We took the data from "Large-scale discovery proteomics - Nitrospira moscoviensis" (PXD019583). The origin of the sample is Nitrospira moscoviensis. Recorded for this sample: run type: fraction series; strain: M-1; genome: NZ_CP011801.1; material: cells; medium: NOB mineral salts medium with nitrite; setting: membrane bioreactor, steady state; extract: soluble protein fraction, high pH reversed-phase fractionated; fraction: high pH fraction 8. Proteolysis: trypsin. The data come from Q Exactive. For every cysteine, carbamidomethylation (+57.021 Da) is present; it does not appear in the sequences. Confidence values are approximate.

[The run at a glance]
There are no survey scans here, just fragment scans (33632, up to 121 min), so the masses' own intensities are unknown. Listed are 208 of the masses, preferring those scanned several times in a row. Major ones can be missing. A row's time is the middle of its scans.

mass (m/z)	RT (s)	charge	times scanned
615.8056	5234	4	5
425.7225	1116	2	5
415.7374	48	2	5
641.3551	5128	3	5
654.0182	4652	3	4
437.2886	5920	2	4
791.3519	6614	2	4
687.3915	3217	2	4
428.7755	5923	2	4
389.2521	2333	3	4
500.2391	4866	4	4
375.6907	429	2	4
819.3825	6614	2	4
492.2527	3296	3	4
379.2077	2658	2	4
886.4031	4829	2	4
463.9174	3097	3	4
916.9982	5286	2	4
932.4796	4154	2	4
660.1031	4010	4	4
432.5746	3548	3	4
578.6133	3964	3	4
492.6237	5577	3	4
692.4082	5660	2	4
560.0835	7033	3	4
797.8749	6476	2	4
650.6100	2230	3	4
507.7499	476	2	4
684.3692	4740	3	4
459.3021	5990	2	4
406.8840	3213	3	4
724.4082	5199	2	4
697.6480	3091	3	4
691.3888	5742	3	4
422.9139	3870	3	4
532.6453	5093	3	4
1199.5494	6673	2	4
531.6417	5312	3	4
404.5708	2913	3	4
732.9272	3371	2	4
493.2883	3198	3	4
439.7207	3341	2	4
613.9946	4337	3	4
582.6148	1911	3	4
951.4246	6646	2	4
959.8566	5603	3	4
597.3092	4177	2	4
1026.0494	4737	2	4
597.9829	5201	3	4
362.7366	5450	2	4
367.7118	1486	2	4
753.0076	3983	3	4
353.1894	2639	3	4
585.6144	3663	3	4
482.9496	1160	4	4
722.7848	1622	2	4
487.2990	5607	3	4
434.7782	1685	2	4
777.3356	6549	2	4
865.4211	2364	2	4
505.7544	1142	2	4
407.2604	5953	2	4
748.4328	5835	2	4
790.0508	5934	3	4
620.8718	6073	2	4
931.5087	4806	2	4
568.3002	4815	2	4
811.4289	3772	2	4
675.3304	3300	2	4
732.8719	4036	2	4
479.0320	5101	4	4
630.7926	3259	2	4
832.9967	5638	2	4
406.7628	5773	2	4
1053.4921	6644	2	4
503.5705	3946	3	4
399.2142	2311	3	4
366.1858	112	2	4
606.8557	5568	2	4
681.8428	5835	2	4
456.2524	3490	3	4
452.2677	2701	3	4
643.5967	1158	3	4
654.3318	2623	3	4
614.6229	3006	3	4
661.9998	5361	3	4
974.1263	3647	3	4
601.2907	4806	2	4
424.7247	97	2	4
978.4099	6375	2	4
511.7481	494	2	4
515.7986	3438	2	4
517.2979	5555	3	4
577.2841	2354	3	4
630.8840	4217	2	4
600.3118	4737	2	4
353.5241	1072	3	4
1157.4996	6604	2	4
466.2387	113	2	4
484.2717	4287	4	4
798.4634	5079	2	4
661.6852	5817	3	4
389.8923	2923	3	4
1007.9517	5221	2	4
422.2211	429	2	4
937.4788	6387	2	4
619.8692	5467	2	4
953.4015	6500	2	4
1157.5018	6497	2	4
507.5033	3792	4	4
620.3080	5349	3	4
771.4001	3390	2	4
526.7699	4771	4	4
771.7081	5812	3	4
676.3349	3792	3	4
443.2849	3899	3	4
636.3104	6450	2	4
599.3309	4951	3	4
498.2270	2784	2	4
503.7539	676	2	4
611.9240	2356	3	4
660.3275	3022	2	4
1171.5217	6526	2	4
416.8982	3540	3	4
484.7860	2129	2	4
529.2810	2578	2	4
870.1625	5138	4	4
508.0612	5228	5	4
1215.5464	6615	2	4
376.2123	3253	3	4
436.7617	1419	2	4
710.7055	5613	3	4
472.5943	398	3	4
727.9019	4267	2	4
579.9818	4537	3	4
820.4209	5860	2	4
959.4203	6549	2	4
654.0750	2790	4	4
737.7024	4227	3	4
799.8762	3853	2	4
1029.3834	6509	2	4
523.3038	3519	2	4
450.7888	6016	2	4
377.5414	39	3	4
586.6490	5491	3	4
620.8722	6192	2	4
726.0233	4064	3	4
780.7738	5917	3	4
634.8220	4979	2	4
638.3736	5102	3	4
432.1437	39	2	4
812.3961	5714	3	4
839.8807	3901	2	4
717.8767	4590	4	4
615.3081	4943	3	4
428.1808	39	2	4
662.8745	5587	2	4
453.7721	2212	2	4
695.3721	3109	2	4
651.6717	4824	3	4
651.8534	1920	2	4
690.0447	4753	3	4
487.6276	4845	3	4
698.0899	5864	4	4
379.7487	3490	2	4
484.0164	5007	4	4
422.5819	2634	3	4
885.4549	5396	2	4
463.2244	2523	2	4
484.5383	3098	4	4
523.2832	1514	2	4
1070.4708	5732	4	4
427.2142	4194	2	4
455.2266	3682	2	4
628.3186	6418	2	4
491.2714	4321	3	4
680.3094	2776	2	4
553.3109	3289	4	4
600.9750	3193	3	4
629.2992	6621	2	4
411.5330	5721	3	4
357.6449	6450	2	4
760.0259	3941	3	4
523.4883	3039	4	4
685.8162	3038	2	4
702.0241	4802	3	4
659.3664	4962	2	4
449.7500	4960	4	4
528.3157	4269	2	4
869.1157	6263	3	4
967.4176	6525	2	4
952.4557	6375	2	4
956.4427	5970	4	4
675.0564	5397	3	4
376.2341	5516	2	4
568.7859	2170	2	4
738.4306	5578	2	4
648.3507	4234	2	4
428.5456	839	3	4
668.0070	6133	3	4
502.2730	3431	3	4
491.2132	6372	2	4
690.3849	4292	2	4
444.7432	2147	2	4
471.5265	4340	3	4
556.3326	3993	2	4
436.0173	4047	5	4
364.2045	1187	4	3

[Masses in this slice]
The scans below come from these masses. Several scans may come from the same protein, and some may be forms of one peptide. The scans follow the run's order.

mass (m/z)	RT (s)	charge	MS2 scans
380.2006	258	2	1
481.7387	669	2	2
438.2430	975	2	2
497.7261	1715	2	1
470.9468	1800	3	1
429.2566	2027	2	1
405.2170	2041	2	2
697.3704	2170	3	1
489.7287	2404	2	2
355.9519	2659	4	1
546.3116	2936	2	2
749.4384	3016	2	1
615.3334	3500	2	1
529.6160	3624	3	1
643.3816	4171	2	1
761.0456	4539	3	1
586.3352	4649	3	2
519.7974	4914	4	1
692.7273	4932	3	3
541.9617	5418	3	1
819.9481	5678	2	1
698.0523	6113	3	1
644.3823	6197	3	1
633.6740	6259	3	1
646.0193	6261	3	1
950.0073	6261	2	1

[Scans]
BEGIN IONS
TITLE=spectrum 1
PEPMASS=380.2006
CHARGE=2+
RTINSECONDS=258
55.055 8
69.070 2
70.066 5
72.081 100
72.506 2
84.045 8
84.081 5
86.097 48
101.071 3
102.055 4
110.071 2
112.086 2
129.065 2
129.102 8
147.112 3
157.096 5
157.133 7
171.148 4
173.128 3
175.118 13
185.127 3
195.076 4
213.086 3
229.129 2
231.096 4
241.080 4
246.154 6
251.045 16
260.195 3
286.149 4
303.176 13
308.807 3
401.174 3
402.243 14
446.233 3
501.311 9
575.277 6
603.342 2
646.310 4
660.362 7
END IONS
Putative peptide: IAEAEAR
Estimated probability: 99%
Ions assigned:
84.045 → imm(E-H2O)
86.097 → imm(L/I)
102.055 → imm(E)
112.086 → imm(R-NH3)
157.133 → a2
175.118 → y1
185.127 → b2
229.129 → y2-NH3
246.154 → y2
446.233 → y4
575.277 → y5
646.310 → y6

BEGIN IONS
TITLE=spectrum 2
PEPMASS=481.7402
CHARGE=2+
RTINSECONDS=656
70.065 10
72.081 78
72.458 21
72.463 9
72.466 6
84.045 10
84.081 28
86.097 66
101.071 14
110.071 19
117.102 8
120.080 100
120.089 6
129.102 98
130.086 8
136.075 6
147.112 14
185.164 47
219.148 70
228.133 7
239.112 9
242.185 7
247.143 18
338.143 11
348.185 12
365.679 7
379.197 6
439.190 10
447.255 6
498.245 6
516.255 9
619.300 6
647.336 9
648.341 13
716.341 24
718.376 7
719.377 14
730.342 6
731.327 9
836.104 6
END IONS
Putative peptide: FVAEHTMK
Estimated probability: 99%
Ions assigned:
72.081 → imm(V)
84.045 → imm(E-H2O)
84.081 → imm(K-NH3)
110.071 → imm(H)
120.080 → imm(F)
129.102 → y1-H2O
130.086 → y1-NH3
147.112 → y1
219.148 → a2
239.112 → HT internal
247.143 → b2
338.143 → AEH internal
379.197 → y3
439.190 → AEHT internal
498.245 → y4-H2O
516.255 → y4
716.341 → y6

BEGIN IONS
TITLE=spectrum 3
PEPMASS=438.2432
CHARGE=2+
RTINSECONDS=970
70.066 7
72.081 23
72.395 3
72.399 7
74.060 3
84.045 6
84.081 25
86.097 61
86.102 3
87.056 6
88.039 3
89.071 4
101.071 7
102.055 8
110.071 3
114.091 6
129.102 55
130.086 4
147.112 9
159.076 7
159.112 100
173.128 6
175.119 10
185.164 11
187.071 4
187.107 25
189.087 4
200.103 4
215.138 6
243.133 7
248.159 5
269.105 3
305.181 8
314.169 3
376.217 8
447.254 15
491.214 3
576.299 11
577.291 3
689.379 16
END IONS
Putative peptide: SVLEAAGTK
Estimated probability: 99%
Ions assigned:
72.081 → imm(V)
74.060 → imm(T)
84.045 → imm(E-H2O)
84.081 → imm(K-NH3)
86.097 → imm(L/I)
102.055 → imm(E)
129.102 → y1-H2O
130.086 → y1-NH3
147.112 → y1
159.076 → GT internal
159.112 → a2
187.107 → b2
200.103 → AAG internal
215.138 → LE-CO internal
243.133 → LE internal
248.159 → y2
305.181 → y3
314.169 → LEA internal
376.217 → y4
447.254 → y5
576.299 → y6
689.379 → y7

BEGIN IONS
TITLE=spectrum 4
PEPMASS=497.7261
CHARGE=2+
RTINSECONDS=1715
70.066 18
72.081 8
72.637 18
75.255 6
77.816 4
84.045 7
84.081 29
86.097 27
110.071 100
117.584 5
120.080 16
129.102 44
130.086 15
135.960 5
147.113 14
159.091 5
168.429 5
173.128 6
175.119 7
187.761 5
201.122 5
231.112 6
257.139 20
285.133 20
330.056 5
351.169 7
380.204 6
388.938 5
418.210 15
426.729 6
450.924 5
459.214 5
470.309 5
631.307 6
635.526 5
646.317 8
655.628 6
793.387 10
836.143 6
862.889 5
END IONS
Putative peptide: HFLDMGM[Oxidation]K
Estimated probability: 75%
Competing matches: HFLDM[Oxidation]GMK, 10%
Ions assigned for the first candidate:
84.081 → imm(K-NH3)
86.097 → imm(L/I)
110.071 → imm(H)
120.080 → imm(F)
129.102 → y1-H2O
130.086 → y1-NH3
147.113 → y1
257.139 → a2
285.133 → b2
351.169 → y3
380.204 → b3-H2O
418.210 → y4-CH4SO
793.387 → y7-CH4SO

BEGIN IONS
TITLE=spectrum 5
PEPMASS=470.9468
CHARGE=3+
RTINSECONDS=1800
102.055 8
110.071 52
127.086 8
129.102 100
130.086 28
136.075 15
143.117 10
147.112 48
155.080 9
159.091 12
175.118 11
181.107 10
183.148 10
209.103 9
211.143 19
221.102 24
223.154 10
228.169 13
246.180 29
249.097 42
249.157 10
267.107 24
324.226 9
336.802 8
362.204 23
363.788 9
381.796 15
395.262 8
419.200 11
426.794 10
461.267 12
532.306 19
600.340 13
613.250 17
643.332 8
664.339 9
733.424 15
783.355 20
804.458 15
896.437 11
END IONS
Putative peptide: VKPLLAEQAVSQK
Estimated probability: 90%
Ions assigned:
102.055 → imm(E)
129.102 → y1-H2O
130.086 → y1-NH3
147.112 → y1
211.143 → b2-NH3
228.169 → b2
324.226 → PLL internal
362.204 → y3
395.262 → PLLA internal
461.267 → y4
532.306 → y5
643.332 → y6-NH3

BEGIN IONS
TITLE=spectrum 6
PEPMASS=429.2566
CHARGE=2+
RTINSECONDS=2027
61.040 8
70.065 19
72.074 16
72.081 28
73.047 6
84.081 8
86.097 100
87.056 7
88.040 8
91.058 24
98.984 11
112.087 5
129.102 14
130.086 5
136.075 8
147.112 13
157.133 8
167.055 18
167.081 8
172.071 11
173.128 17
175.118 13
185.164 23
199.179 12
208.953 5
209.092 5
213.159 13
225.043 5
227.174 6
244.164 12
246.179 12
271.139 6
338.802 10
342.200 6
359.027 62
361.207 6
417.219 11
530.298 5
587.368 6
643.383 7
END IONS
Putative peptide: NGVLIDVK
Estimated probability: 99%
Ions assigned:
72.081 → imm(V)
84.081 → imm(K-NH3)
86.097 → imm(L/I)
87.056 → a1
88.040 → imm(D)
129.102 → y1-H2O
130.086 → y1-NH3
147.112 → y1
172.071 → b2
246.179 → y2
271.139 → b3
342.200 → LID internal
361.207 → y3
587.368 → y5

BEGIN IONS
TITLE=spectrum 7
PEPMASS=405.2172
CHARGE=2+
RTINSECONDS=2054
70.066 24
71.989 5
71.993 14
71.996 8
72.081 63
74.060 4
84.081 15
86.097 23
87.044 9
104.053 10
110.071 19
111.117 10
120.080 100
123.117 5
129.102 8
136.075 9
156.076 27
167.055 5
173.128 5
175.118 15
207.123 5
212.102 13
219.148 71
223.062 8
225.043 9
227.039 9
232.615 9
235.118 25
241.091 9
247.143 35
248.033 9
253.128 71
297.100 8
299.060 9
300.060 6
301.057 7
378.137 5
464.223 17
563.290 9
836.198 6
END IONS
Putative peptide: FVVPNPH
Estimated probability: 90%
Ions assigned:
70.066 → imm(P)
72.081 → imm(V)
110.071 → imm(H)
120.080 → imm(F)
156.076 → y1
212.102 → PN internal
219.148 → a2
232.615 → y4++
235.118 → y2-H2O
247.143 → b2
253.128 → y2
464.223 → y4
563.290 → y5

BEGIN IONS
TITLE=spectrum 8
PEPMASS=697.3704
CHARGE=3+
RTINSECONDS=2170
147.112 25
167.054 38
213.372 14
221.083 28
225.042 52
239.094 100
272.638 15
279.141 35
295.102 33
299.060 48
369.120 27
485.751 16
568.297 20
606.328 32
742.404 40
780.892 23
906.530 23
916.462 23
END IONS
Putative peptide: RREDAIATGLQHPDAAQLK
Estimated probability: 90%
Ions assigned:
147.112 → y1
279.141 → b4++
485.751 → b9++
606.328 → b11++
742.404 → y7
780.892 → b14++

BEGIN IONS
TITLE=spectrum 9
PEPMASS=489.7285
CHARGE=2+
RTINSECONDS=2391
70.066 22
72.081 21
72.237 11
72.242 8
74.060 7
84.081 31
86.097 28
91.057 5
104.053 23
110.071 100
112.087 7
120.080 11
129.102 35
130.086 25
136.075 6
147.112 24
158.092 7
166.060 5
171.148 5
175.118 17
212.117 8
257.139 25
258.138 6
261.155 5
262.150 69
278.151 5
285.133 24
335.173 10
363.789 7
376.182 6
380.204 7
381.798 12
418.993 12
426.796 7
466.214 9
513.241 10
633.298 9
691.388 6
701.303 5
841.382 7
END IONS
Putative peptide: HFLDMGMK
Estimated probability: 99%
Ions assigned:
84.081 → imm(K-NH3)
86.097 → imm(L/I)
104.053 → imm(M)
110.071 → imm(H)
120.080 → imm(F)
129.102 → y1-H2O
130.086 → y1-NH3
147.112 → y1
257.139 → a2
278.151 → y2
285.133 → b2
335.173 → y3
376.182 → FLD internal
380.204 → b3-H2O
466.214 → y4
513.241 → b4
701.303 → b6
841.382 → y7

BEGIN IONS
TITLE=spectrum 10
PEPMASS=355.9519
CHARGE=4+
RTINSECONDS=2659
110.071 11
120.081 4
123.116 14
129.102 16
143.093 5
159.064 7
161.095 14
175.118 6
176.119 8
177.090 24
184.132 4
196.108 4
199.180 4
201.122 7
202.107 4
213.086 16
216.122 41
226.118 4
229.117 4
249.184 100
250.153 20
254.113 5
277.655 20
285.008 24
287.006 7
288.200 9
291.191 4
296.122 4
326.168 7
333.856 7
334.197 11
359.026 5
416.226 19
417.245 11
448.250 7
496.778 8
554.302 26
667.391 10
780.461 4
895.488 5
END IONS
Putative peptide: NSKVPDIIHELR
Estimated probability: 99%
Ions assigned:
110.071 → imm(H)
175.118 → y1
277.655 → y4++
288.200 → y2
326.168 → PDI internal
334.197 → y5++
416.226 → b11+++
417.245 → y3
448.250 → y7++
496.778 → y8++
554.302 → y4
667.391 → y5
780.461 → y6
895.488 → y7

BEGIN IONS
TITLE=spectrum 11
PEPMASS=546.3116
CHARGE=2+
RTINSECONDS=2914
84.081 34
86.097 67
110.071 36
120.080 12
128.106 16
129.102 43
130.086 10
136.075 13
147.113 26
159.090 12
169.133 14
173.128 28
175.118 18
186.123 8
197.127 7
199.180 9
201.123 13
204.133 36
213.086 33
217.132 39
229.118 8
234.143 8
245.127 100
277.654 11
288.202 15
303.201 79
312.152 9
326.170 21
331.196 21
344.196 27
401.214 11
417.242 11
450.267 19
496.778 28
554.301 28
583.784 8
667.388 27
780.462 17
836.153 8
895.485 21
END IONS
Relative to scan 10, the neutral mass is about 329.17 Da lighter. The peaks in common include that scan's y2, y3, y4, y4++, y5, y6, y7 and y8++.
Putative peptide: VPDIIHELR
Estimated probability: 99%
Ions assigned:
86.097 → imm(L/I)
110.071 → imm(H)
169.133 → a2
175.118 → y1
197.127 → b2
277.654 → y4++
288.202 → y2
312.152 → b3
326.170 → PDI internal
417.242 → y3
496.778 → y8++
554.301 → y4
667.388 → y5
780.462 → y6
895.485 → y7

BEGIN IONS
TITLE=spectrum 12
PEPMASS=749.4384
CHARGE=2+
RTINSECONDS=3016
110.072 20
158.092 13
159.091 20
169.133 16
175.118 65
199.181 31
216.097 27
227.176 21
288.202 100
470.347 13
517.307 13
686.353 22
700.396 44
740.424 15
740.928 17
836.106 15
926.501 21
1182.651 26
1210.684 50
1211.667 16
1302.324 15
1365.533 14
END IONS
Putative peptide: LLSQLSRPVSELR
Estimated probability: 90%
Ions assigned:
158.092 → y1-NH3
175.118 → y1
199.181 → a2
216.097 → SQ internal
227.176 → b2
288.202 → y2
700.396 → y6
740.424 → prec-H2O++
740.928 → prec-NH3++
926.501 → y8-NH3
1210.684 → b11

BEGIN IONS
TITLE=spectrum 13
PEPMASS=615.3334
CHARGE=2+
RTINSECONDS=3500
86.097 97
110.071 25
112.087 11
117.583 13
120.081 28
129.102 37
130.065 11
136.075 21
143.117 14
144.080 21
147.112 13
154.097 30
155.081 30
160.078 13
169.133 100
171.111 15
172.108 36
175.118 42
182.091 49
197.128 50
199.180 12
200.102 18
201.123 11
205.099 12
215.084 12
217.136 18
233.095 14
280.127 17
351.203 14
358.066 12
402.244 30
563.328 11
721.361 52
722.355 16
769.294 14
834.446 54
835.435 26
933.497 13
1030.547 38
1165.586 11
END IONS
Putative peptide: QAPVIGFDINR
Estimated probability: 99%
Ions assigned:
86.097 → imm(L/I)
112.087 → imm(R-NH3)
120.081 → imm(F)
143.117 → IG-CO internal
169.133 → PV-CO internal
171.111 → IG internal
172.108 → a2
175.118 → y1
182.091 → b2-H2O
197.128 → PV internal
200.102 → b2
280.127 → b3-NH3
402.244 → y3
721.361 → y6
834.446 → y7
933.497 → y8
1030.547 → y9

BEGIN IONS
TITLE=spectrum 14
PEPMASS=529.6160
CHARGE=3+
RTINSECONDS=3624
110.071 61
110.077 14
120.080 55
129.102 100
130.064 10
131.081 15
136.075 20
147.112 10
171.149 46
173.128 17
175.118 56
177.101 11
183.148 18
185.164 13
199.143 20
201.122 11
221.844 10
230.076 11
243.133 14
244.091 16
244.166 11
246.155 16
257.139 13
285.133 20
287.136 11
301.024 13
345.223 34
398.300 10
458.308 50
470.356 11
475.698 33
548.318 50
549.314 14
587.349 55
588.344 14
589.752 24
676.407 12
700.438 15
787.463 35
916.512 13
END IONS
Putative peptide: VVSAQDAESLEIVAR
Estimated probability: 99%
Ions assigned:
171.149 → a2
175.118 → y1
199.143 → b2
246.155 → y2
287.136 → SAQ internal
345.223 → y3
458.308 → y4
587.349 → y5
700.438 → y6
787.463 → y7
916.512 → y8

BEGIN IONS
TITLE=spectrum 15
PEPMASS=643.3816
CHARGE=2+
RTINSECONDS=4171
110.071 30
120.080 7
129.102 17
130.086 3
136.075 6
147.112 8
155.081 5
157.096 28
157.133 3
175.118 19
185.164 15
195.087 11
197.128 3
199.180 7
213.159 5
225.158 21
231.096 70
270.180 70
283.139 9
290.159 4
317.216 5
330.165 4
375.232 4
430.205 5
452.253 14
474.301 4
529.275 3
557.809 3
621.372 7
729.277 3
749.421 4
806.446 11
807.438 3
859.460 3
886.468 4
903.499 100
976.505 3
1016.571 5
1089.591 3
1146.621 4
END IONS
Putative peptide: GVLLPGQFVTVR
Estimated probability: 99%
Ions assigned:
120.080 → imm(F)
129.102 → a2
155.081 → PG internal
157.096 → b2
175.118 → y1
185.164 → VL-CO internal
213.159 → VL internal
270.180 → b3
283.139 → PGQ internal
375.232 → y3
430.205 → PGQF internal
452.253 → y8++
474.301 → y4
529.275 → PGQFV internal
621.372 → y5
749.421 → y6
806.446 → y7
886.468 → y8-NH3
903.499 → y8

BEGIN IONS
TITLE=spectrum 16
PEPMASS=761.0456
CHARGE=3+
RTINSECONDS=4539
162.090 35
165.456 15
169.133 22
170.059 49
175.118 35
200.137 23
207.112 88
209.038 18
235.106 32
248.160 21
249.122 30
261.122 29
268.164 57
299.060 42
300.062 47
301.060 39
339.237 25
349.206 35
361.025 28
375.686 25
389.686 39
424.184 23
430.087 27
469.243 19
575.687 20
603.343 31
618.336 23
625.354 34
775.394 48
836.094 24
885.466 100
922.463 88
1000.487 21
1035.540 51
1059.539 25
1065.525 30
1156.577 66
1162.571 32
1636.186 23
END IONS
Putative peptide: FSPGLVGGHCIGVDPYYLTTK
Estimated probability: 90%
Ions assigned:
207.112 → a2
235.106 → b2
248.160 → y2
268.164 → PGL internal
349.206 → y3
424.184 → PYY internal
625.354 → y5
885.466 → y7
1000.487 → y8
1156.577 → y10

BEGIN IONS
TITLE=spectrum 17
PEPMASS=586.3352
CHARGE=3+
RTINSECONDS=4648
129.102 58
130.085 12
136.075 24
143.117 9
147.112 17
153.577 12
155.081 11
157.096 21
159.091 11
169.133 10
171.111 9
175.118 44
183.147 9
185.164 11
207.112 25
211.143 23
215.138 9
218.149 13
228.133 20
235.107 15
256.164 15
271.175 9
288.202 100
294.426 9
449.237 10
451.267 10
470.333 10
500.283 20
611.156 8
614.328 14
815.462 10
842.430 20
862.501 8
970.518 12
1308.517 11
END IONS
Putative peptide: VGVLGLTFKENVPDLR
Estimated probability: 90%
Ions assigned:
129.102 → a2
143.117 → LG-CO internal
157.096 → b2
171.111 → LG internal
175.118 → y1
215.138 → LT internal
256.164 → b3
271.175 → y2-NH3
288.202 → y2
500.283 → y4
842.430 → y7
970.518 → y8

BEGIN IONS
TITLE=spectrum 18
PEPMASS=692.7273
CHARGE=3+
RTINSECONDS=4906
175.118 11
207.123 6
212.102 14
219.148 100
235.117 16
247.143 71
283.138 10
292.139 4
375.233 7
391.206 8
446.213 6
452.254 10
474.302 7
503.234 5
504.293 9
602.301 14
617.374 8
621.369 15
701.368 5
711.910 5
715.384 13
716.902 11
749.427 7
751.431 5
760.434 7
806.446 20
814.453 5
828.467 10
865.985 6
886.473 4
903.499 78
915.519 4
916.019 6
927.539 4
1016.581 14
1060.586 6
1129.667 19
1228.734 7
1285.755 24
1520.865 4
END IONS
Relative to scan 15, the neutral mass is about 790.41 Da heavier. Recurring here: that scan's y1, y3, y4, y5, y6, y7, y8 and y8++. Moved by the same mass: scan 15's b3 to 1060.586 (b10 here).
Putative peptide: FVVPNPHGVLLPGQFVTVR
Estimated probability: 99%
Ions assigned:
175.118 → y1
207.123 → PH-CO internal
212.102 → PN internal
219.148 → a2
235.117 → PH internal
247.143 → b2
283.138 → PGQ internal
292.139 → PHG internal
375.233 → y3
391.206 → PHGV internal
446.213 → PNPH internal
452.254 → y8++
474.302 → y4
503.234 → PNPHG internal
504.293 → PHGVL internal
602.301 → PNPHGV internal
617.374 → PHGVLL internal
621.369 → y5
711.910 → y13++
749.427 → y6
751.431 → y14-H2O++
760.434 → y14++
806.446 → y7
865.985 → y16++
886.473 → y8-NH3
903.499 → y8
915.519 → y17++
916.019 → y17++ M+1
1016.581 → y9
1060.586 → b10
1129.667 → y10
1228.734 → y11
1285.755 → y12

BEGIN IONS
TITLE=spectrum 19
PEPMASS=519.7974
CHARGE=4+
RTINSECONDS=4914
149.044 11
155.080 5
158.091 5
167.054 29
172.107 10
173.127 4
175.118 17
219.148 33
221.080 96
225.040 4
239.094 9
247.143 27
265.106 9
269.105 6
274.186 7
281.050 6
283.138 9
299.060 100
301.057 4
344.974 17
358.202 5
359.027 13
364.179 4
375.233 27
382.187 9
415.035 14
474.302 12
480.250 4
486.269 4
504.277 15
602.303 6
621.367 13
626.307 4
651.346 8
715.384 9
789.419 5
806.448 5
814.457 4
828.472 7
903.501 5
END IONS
Same neutral mass as scan 18, at another charge and at about the same time. Shared peaks include that scan's b2, y1, y3, y4, y5, y7 and y8.
Putative peptide: FVVPNPHGVLLPGQFVTVR
Estimated probability: 90%
Ions assigned:
158.091 → y1-NH3
175.118 → y1
219.148 → a2
247.143 → b2
274.186 → y2
283.138 → PGQ internal
358.202 → y3-NH3
375.233 → y3
474.302 → y4
602.303 → PNPHGV internal
621.367 → y5
789.419 → y7-NH3
806.448 → y7
903.501 → y8

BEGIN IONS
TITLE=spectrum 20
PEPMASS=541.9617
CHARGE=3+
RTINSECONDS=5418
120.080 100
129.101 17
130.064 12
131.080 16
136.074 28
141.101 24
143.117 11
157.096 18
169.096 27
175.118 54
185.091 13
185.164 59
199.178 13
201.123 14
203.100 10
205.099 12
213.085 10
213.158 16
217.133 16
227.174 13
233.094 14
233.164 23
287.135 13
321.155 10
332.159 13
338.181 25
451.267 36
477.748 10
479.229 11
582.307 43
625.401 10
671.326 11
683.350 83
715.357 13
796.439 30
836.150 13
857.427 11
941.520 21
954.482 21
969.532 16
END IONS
Putative peptide: LVSAQTDLLTMIYR
Estimated probability: 99%
Ions assigned:
136.074 → imm(Y)
175.118 → y1
185.164 → a2
199.178 → LL-CO internal
205.099 → TM-CO internal
213.158 → b2
227.174 → LL internal
233.094 → TM internal
287.135 → SAQ internal
321.155 → y2-NH3
338.181 → y2
451.267 → y3
582.307 → y4
683.350 → y5
715.357 → b7
796.439 → y6
941.520 → b9

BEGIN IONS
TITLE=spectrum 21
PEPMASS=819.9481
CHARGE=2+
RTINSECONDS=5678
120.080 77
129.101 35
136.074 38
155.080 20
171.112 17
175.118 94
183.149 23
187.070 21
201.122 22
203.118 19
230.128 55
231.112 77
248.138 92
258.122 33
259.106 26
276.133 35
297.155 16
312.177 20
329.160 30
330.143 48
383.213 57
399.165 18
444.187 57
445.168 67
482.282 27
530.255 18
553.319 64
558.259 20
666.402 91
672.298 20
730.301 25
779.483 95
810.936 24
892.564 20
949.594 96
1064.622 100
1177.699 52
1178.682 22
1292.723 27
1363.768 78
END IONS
Putative peptide: QFADLDGLILAVAHR
Estimated probability: 99%
Ions assigned:
120.080 → imm(F)
171.112 → GL internal
175.118 → y1
187.070 → AD internal
248.138 → a2
258.122 → b2-H2O
259.106 → b2-NH3
276.133 → b2
312.177 → y2
329.160 → b3-H2O
330.143 → b3-NH3
383.213 → y3
444.187 → b4-H2O
445.168 → b4-NH3
482.282 → y4
553.319 → y5
558.259 → b5-NH3
666.402 → y6
672.298 → b6-H2O
730.301 → b7-NH3
779.483 → y7
810.936 → prec-H2O++
892.564 → y8
949.594 → y9
1064.622 → y10
1177.699 → y11
1292.723 → y12
1363.768 → y13

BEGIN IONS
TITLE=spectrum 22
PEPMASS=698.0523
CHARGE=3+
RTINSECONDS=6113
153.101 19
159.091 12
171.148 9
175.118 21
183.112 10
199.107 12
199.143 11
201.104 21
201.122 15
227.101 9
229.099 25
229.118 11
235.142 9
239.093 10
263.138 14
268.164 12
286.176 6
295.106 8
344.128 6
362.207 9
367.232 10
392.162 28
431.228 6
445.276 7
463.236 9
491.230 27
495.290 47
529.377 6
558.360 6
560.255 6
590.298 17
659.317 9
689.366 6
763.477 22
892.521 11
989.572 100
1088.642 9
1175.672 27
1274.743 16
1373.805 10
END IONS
Putative peptide: IDPMYVVVSVPESFLLKR
Estimated probability: 99%
Ions assigned:
171.148 → VV-CO internal
175.118 → y1
199.107 → PE-CO internal
199.143 → VV internal
201.104 → PM-CO internal
201.122 → a2
227.101 → PE internal
229.099 → PM internal
229.118 → b2
235.142 → YV-CO internal
263.138 → YV internal
268.164 → VVS-H2O internal
286.176 → VVS internal
344.128 → DPM internal
362.207 → YVV internal
392.162 → PMY internal
491.230 → PMYV internal
495.290 → y8++
529.377 → y4
590.298 → PMYVV internal
689.366 → PMYVVV internal
763.477 → y6
892.521 → y7
989.572 → y8
1088.642 → y9
1175.672 → y10
1274.743 → y11
1373.805 → y12

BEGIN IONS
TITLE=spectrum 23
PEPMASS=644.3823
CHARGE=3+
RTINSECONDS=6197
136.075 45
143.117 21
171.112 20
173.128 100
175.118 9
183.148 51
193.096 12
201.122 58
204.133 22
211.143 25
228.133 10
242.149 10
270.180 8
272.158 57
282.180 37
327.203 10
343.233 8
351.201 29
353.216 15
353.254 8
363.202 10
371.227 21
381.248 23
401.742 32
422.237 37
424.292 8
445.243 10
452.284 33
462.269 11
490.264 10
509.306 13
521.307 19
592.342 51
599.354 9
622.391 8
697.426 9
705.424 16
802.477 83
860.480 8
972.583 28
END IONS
Putative peptide: SIAVVGLGYVGLPIAVAFGK
Estimated probability: 99%
Ions assigned:
136.075 → imm(Y)
143.117 → AV-CO internal
171.112 → AV internal
173.128 → a2
183.148 → LP-CO internal
201.122 → b2
204.133 → y2
211.143 → LP internal
228.133 → GLG internal
242.149 → AVA internal
270.180 → AVV internal
272.158 → b3
282.180 → PIA internal
327.203 → AVVG internal
343.233 → a4
351.201 → y3
353.216 → y7++
371.227 → b4
381.248 → GLPI internal
401.742 → y8++
422.237 → y4
452.284 → b5-H2O
509.306 → b6-H2O
521.307 → y5
592.342 → y6
599.354 → PIAVAF internal
622.391 → b7-H2O
697.426 → b8
705.424 → y7
802.477 → y8
860.480 → b9
972.583 → y10

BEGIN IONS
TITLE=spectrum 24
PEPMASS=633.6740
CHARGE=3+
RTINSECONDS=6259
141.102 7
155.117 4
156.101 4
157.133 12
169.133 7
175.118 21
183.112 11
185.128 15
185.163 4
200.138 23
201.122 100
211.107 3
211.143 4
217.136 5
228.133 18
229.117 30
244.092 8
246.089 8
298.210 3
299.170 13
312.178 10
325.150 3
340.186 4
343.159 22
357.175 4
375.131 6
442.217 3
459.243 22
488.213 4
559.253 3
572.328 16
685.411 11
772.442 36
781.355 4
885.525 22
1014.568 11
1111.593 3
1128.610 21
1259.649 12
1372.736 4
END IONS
Putative peptide: DLNIALMNELSLIFHR
Estimated probability: 99%
Ions assigned:
157.133 → IA-CO internal
175.118 → y1
185.128 → IA internal
200.138 → LN-CO internal
201.122 → a2
211.107 → b2-H2O
228.133 → LN internal
229.117 → b2
244.092 → NE internal
246.089 → MN internal
298.210 → IAL internal
299.170 → NIA internal
312.178 → y2
325.150 → b3-H2O
343.159 → b3
357.175 → NEL internal
375.131 → MNE internal
442.217 → y3-NH3
459.243 → y3
488.213 → LMNE internal
572.328 → y4
685.411 → y5
772.442 → y6
885.525 → y7
1014.568 → y8
1111.593 → y9-NH3
1128.610 → y9
1259.649 → y10
1372.736 → y11

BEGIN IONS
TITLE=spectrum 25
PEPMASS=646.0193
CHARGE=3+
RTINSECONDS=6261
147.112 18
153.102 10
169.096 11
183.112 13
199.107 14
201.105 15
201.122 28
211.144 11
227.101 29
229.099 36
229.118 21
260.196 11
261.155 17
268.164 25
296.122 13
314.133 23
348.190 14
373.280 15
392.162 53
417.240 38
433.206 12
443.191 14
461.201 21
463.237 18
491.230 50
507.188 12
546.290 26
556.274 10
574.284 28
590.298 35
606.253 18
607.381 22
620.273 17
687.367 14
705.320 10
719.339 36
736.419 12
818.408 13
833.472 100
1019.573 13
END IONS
Relative to scan 22, the neutral mass is about 156.10 Da lighter. The peaks in common include scan 22's b2. Shifted by that mass, divided by the ion's charge: that scan's y4 to 373.280 (y3 here), y6 to 607.381 (y5 here), y7 to 736.419 (y6 here), y8 to 833.472 (y7 here), y8++ to 417.240 (y7++ here).
Putative peptide: IDPMYVVVSVPESFLLK
Estimated probability: 99%
Ions assigned:
147.112 → y1
201.122 → a2
229.118 → b2
260.196 → y2
296.122 → PES-H2O internal
314.133 → PES internal
348.190 → SFL internal
373.280 → y3
392.162 → PMY internal
417.240 → y7++
461.201 → PESF internal
491.230 → PMYV internal
507.188 → DPMY internal
574.284 → PESFL internal
590.298 → PMYVV internal
607.381 → y5
620.273 → b5
687.367 → PESFLL internal
719.339 → b6
736.419 → y6
818.408 → b7
833.472 → y7
1019.573 → y9

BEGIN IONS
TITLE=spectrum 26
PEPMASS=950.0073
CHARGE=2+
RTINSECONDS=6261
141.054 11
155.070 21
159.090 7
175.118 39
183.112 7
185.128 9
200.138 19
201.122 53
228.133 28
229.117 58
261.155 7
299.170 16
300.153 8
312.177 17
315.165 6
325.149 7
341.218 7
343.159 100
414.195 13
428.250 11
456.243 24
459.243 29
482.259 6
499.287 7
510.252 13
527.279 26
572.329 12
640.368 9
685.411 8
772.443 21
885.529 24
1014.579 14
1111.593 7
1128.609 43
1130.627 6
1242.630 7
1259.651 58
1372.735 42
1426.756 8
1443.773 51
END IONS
The same neutral mass as scan 24, at another charge and at about the same time. The peaks in common include scan 24's y3, y4, y5, y6, y7, y9, y10 and y11.
Putative peptide: DLNIALMNELSLIFHR
Estimated probability: 99%
Ions assigned:
175.118 → y1
185.128 → IA internal
200.138 → LN-CO internal
201.122 → a2
228.133 → LN internal
229.117 → b2
299.170 → NIA internal
312.177 → y2
315.165 → a3
325.149 → b3-H2O
341.218 → LNI internal
343.159 → b3
428.250 → a4
456.243 → b4
459.243 → y3
499.287 → a5
510.252 → b5-NH3
527.279 → b5
572.329 → y4
640.368 → b6
685.411 → y5
772.443 → y6
885.529 → y7
1111.593 → y9-NH3
1128.609 → y9
1242.630 → y10-NH3
1259.651 → y10
1372.735 → y11
1426.756 → y12-NH3
1443.773 → y12

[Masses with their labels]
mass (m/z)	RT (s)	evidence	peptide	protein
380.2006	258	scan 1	IAEAEAR	RND efflux system, membrane fusion protein (A0A0K2G6A9)
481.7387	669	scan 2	FVAEHTMK	UDP-glucose/GDP-mannose dehydrogenase family protein (A0A0K2GGL3)
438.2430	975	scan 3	SVLEAAGTK	UDP-glucose/GDP-mannose dehydrogenase family protein (A0A0K2GGL3)
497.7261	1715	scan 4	HFLDMGM[Oxidation]K (site uncertain)	UDP-glucose/GDP-mannose dehydrogenase family protein (A0A0K2GGL3)
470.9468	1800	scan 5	VKPLLAEQAVSQK	RND efflux system, membrane fusion protein (A0A0K2G6A9)
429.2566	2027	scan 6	NGVLIDVK	UDP-glucose/GDP-mannose dehydrogenase family protein (A0A0K2GGL3)
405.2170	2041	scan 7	FVVPNPH	RND efflux system, membrane fusion protein (A0A0K2G6A9)
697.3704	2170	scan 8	RREDAIATGLQHPDAAQLK	RND efflux system, membrane fusion protein (A0A0K2G6A9)
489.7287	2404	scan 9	HFLDMGMK	UDP-glucose/GDP-mannose dehydrogenase family protein (A0A0K2GGL3)
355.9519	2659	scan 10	NSKVPDIIHELR	UDP-glucose/GDP-mannose dehydrogenase family protein (A0A0K2GGL3)
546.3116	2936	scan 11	VPDIIHELR	UDP-glucose/GDP-mannose dehydrogenase family protein (A0A0K2GGL3)
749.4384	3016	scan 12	LLSQLSRPVSELR	UDP-glucose/GDP-mannose dehydrogenase family protein (A0A0K2GGL3)
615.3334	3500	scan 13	QAPVIGFDINR	UDP-glucose/GDP-mannose dehydrogenase family protein (A0A0K2GGL3)
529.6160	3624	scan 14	VVSAQDAESLEIVAR	UDP-glucose/GDP-mannose dehydrogenase family protein (A0A0K2GGL3)
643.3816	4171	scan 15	GVLLPGQFVTVR	RND efflux system, membrane fusion protein (A0A0K2G6A9)
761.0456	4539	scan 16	FSPGLVGGHCIGVDPYYLTTK	UDP-glucose/GDP-mannose dehydrogenase family protein (A0A0K2GGL3)
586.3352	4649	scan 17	VGVLGLTFKENVPDLR	UDP-glucose/GDP-mannose dehydrogenase family protein (A0A0K2GGL3)
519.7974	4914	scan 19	FVVPNPHGVLLPGQFVTVR	RND efflux system, membrane fusion protein (A0A0K2G6A9)
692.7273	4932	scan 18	FVVPNPHGVLLPGQFVTVR	RND efflux system, membrane fusion protein (A0A0K2G6A9)
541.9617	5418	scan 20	LVSAQTDLLTMIYR	RND efflux system, membrane fusion protein (A0A0K2G6A9)
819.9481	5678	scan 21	QFADLDGLILAVAHR	UDP-glucose/GDP-mannose dehydrogenase family protein (A0A0K2GGL3)
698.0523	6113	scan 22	IDPMYVVVSVPESFLLKR	RND efflux system, membrane fusion protein (A0A0K2G6A9)
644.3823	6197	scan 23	SIAVVGLGYVGLPIAVAFGK	UDP-glucose/GDP-mannose dehydrogenase family protein (A0A0K2GGL3)
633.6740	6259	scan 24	DLNIALMNELSLIFHR	UDP-glucose/GDP-mannose dehydrogenase family protein (A0A0K2GGL3)
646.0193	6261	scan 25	IDPMYVVVSVPESFLLK	RND efflux system, membrane fusion protein (A0A0K2G6A9)
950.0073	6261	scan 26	DLNIALMNELSLIFHR	UDP-glucose/GDP-mannose dehydrogenase family protein (A0A0K2GGL3)

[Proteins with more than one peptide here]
- Scans 1, 5, 7, 8, 15, 18, 19, 20, 22 and 25: 9 peptides of RND efflux system, membrane fusion protein (NITMOv2_0024, A0A0K2G6A9). These scans cover residues 117-123, 134-146, 199-248 and 283-301 of its 415 residues.
- Scans 2, 3, 4, 6, 9, 10, 11, 12, 13, 14, 16, 17, 21, 23, 24 and 26: 14 peptides of UDP-glucose/GDP-mannose dehydrogenase family protein (NITMOv2_3370, A0A0K2GGL3). These scans cover residues 8-38, 170-184, 215-230, 237-245, 251-271, 295-343, 374-396 and 407-414 of its 431 residues.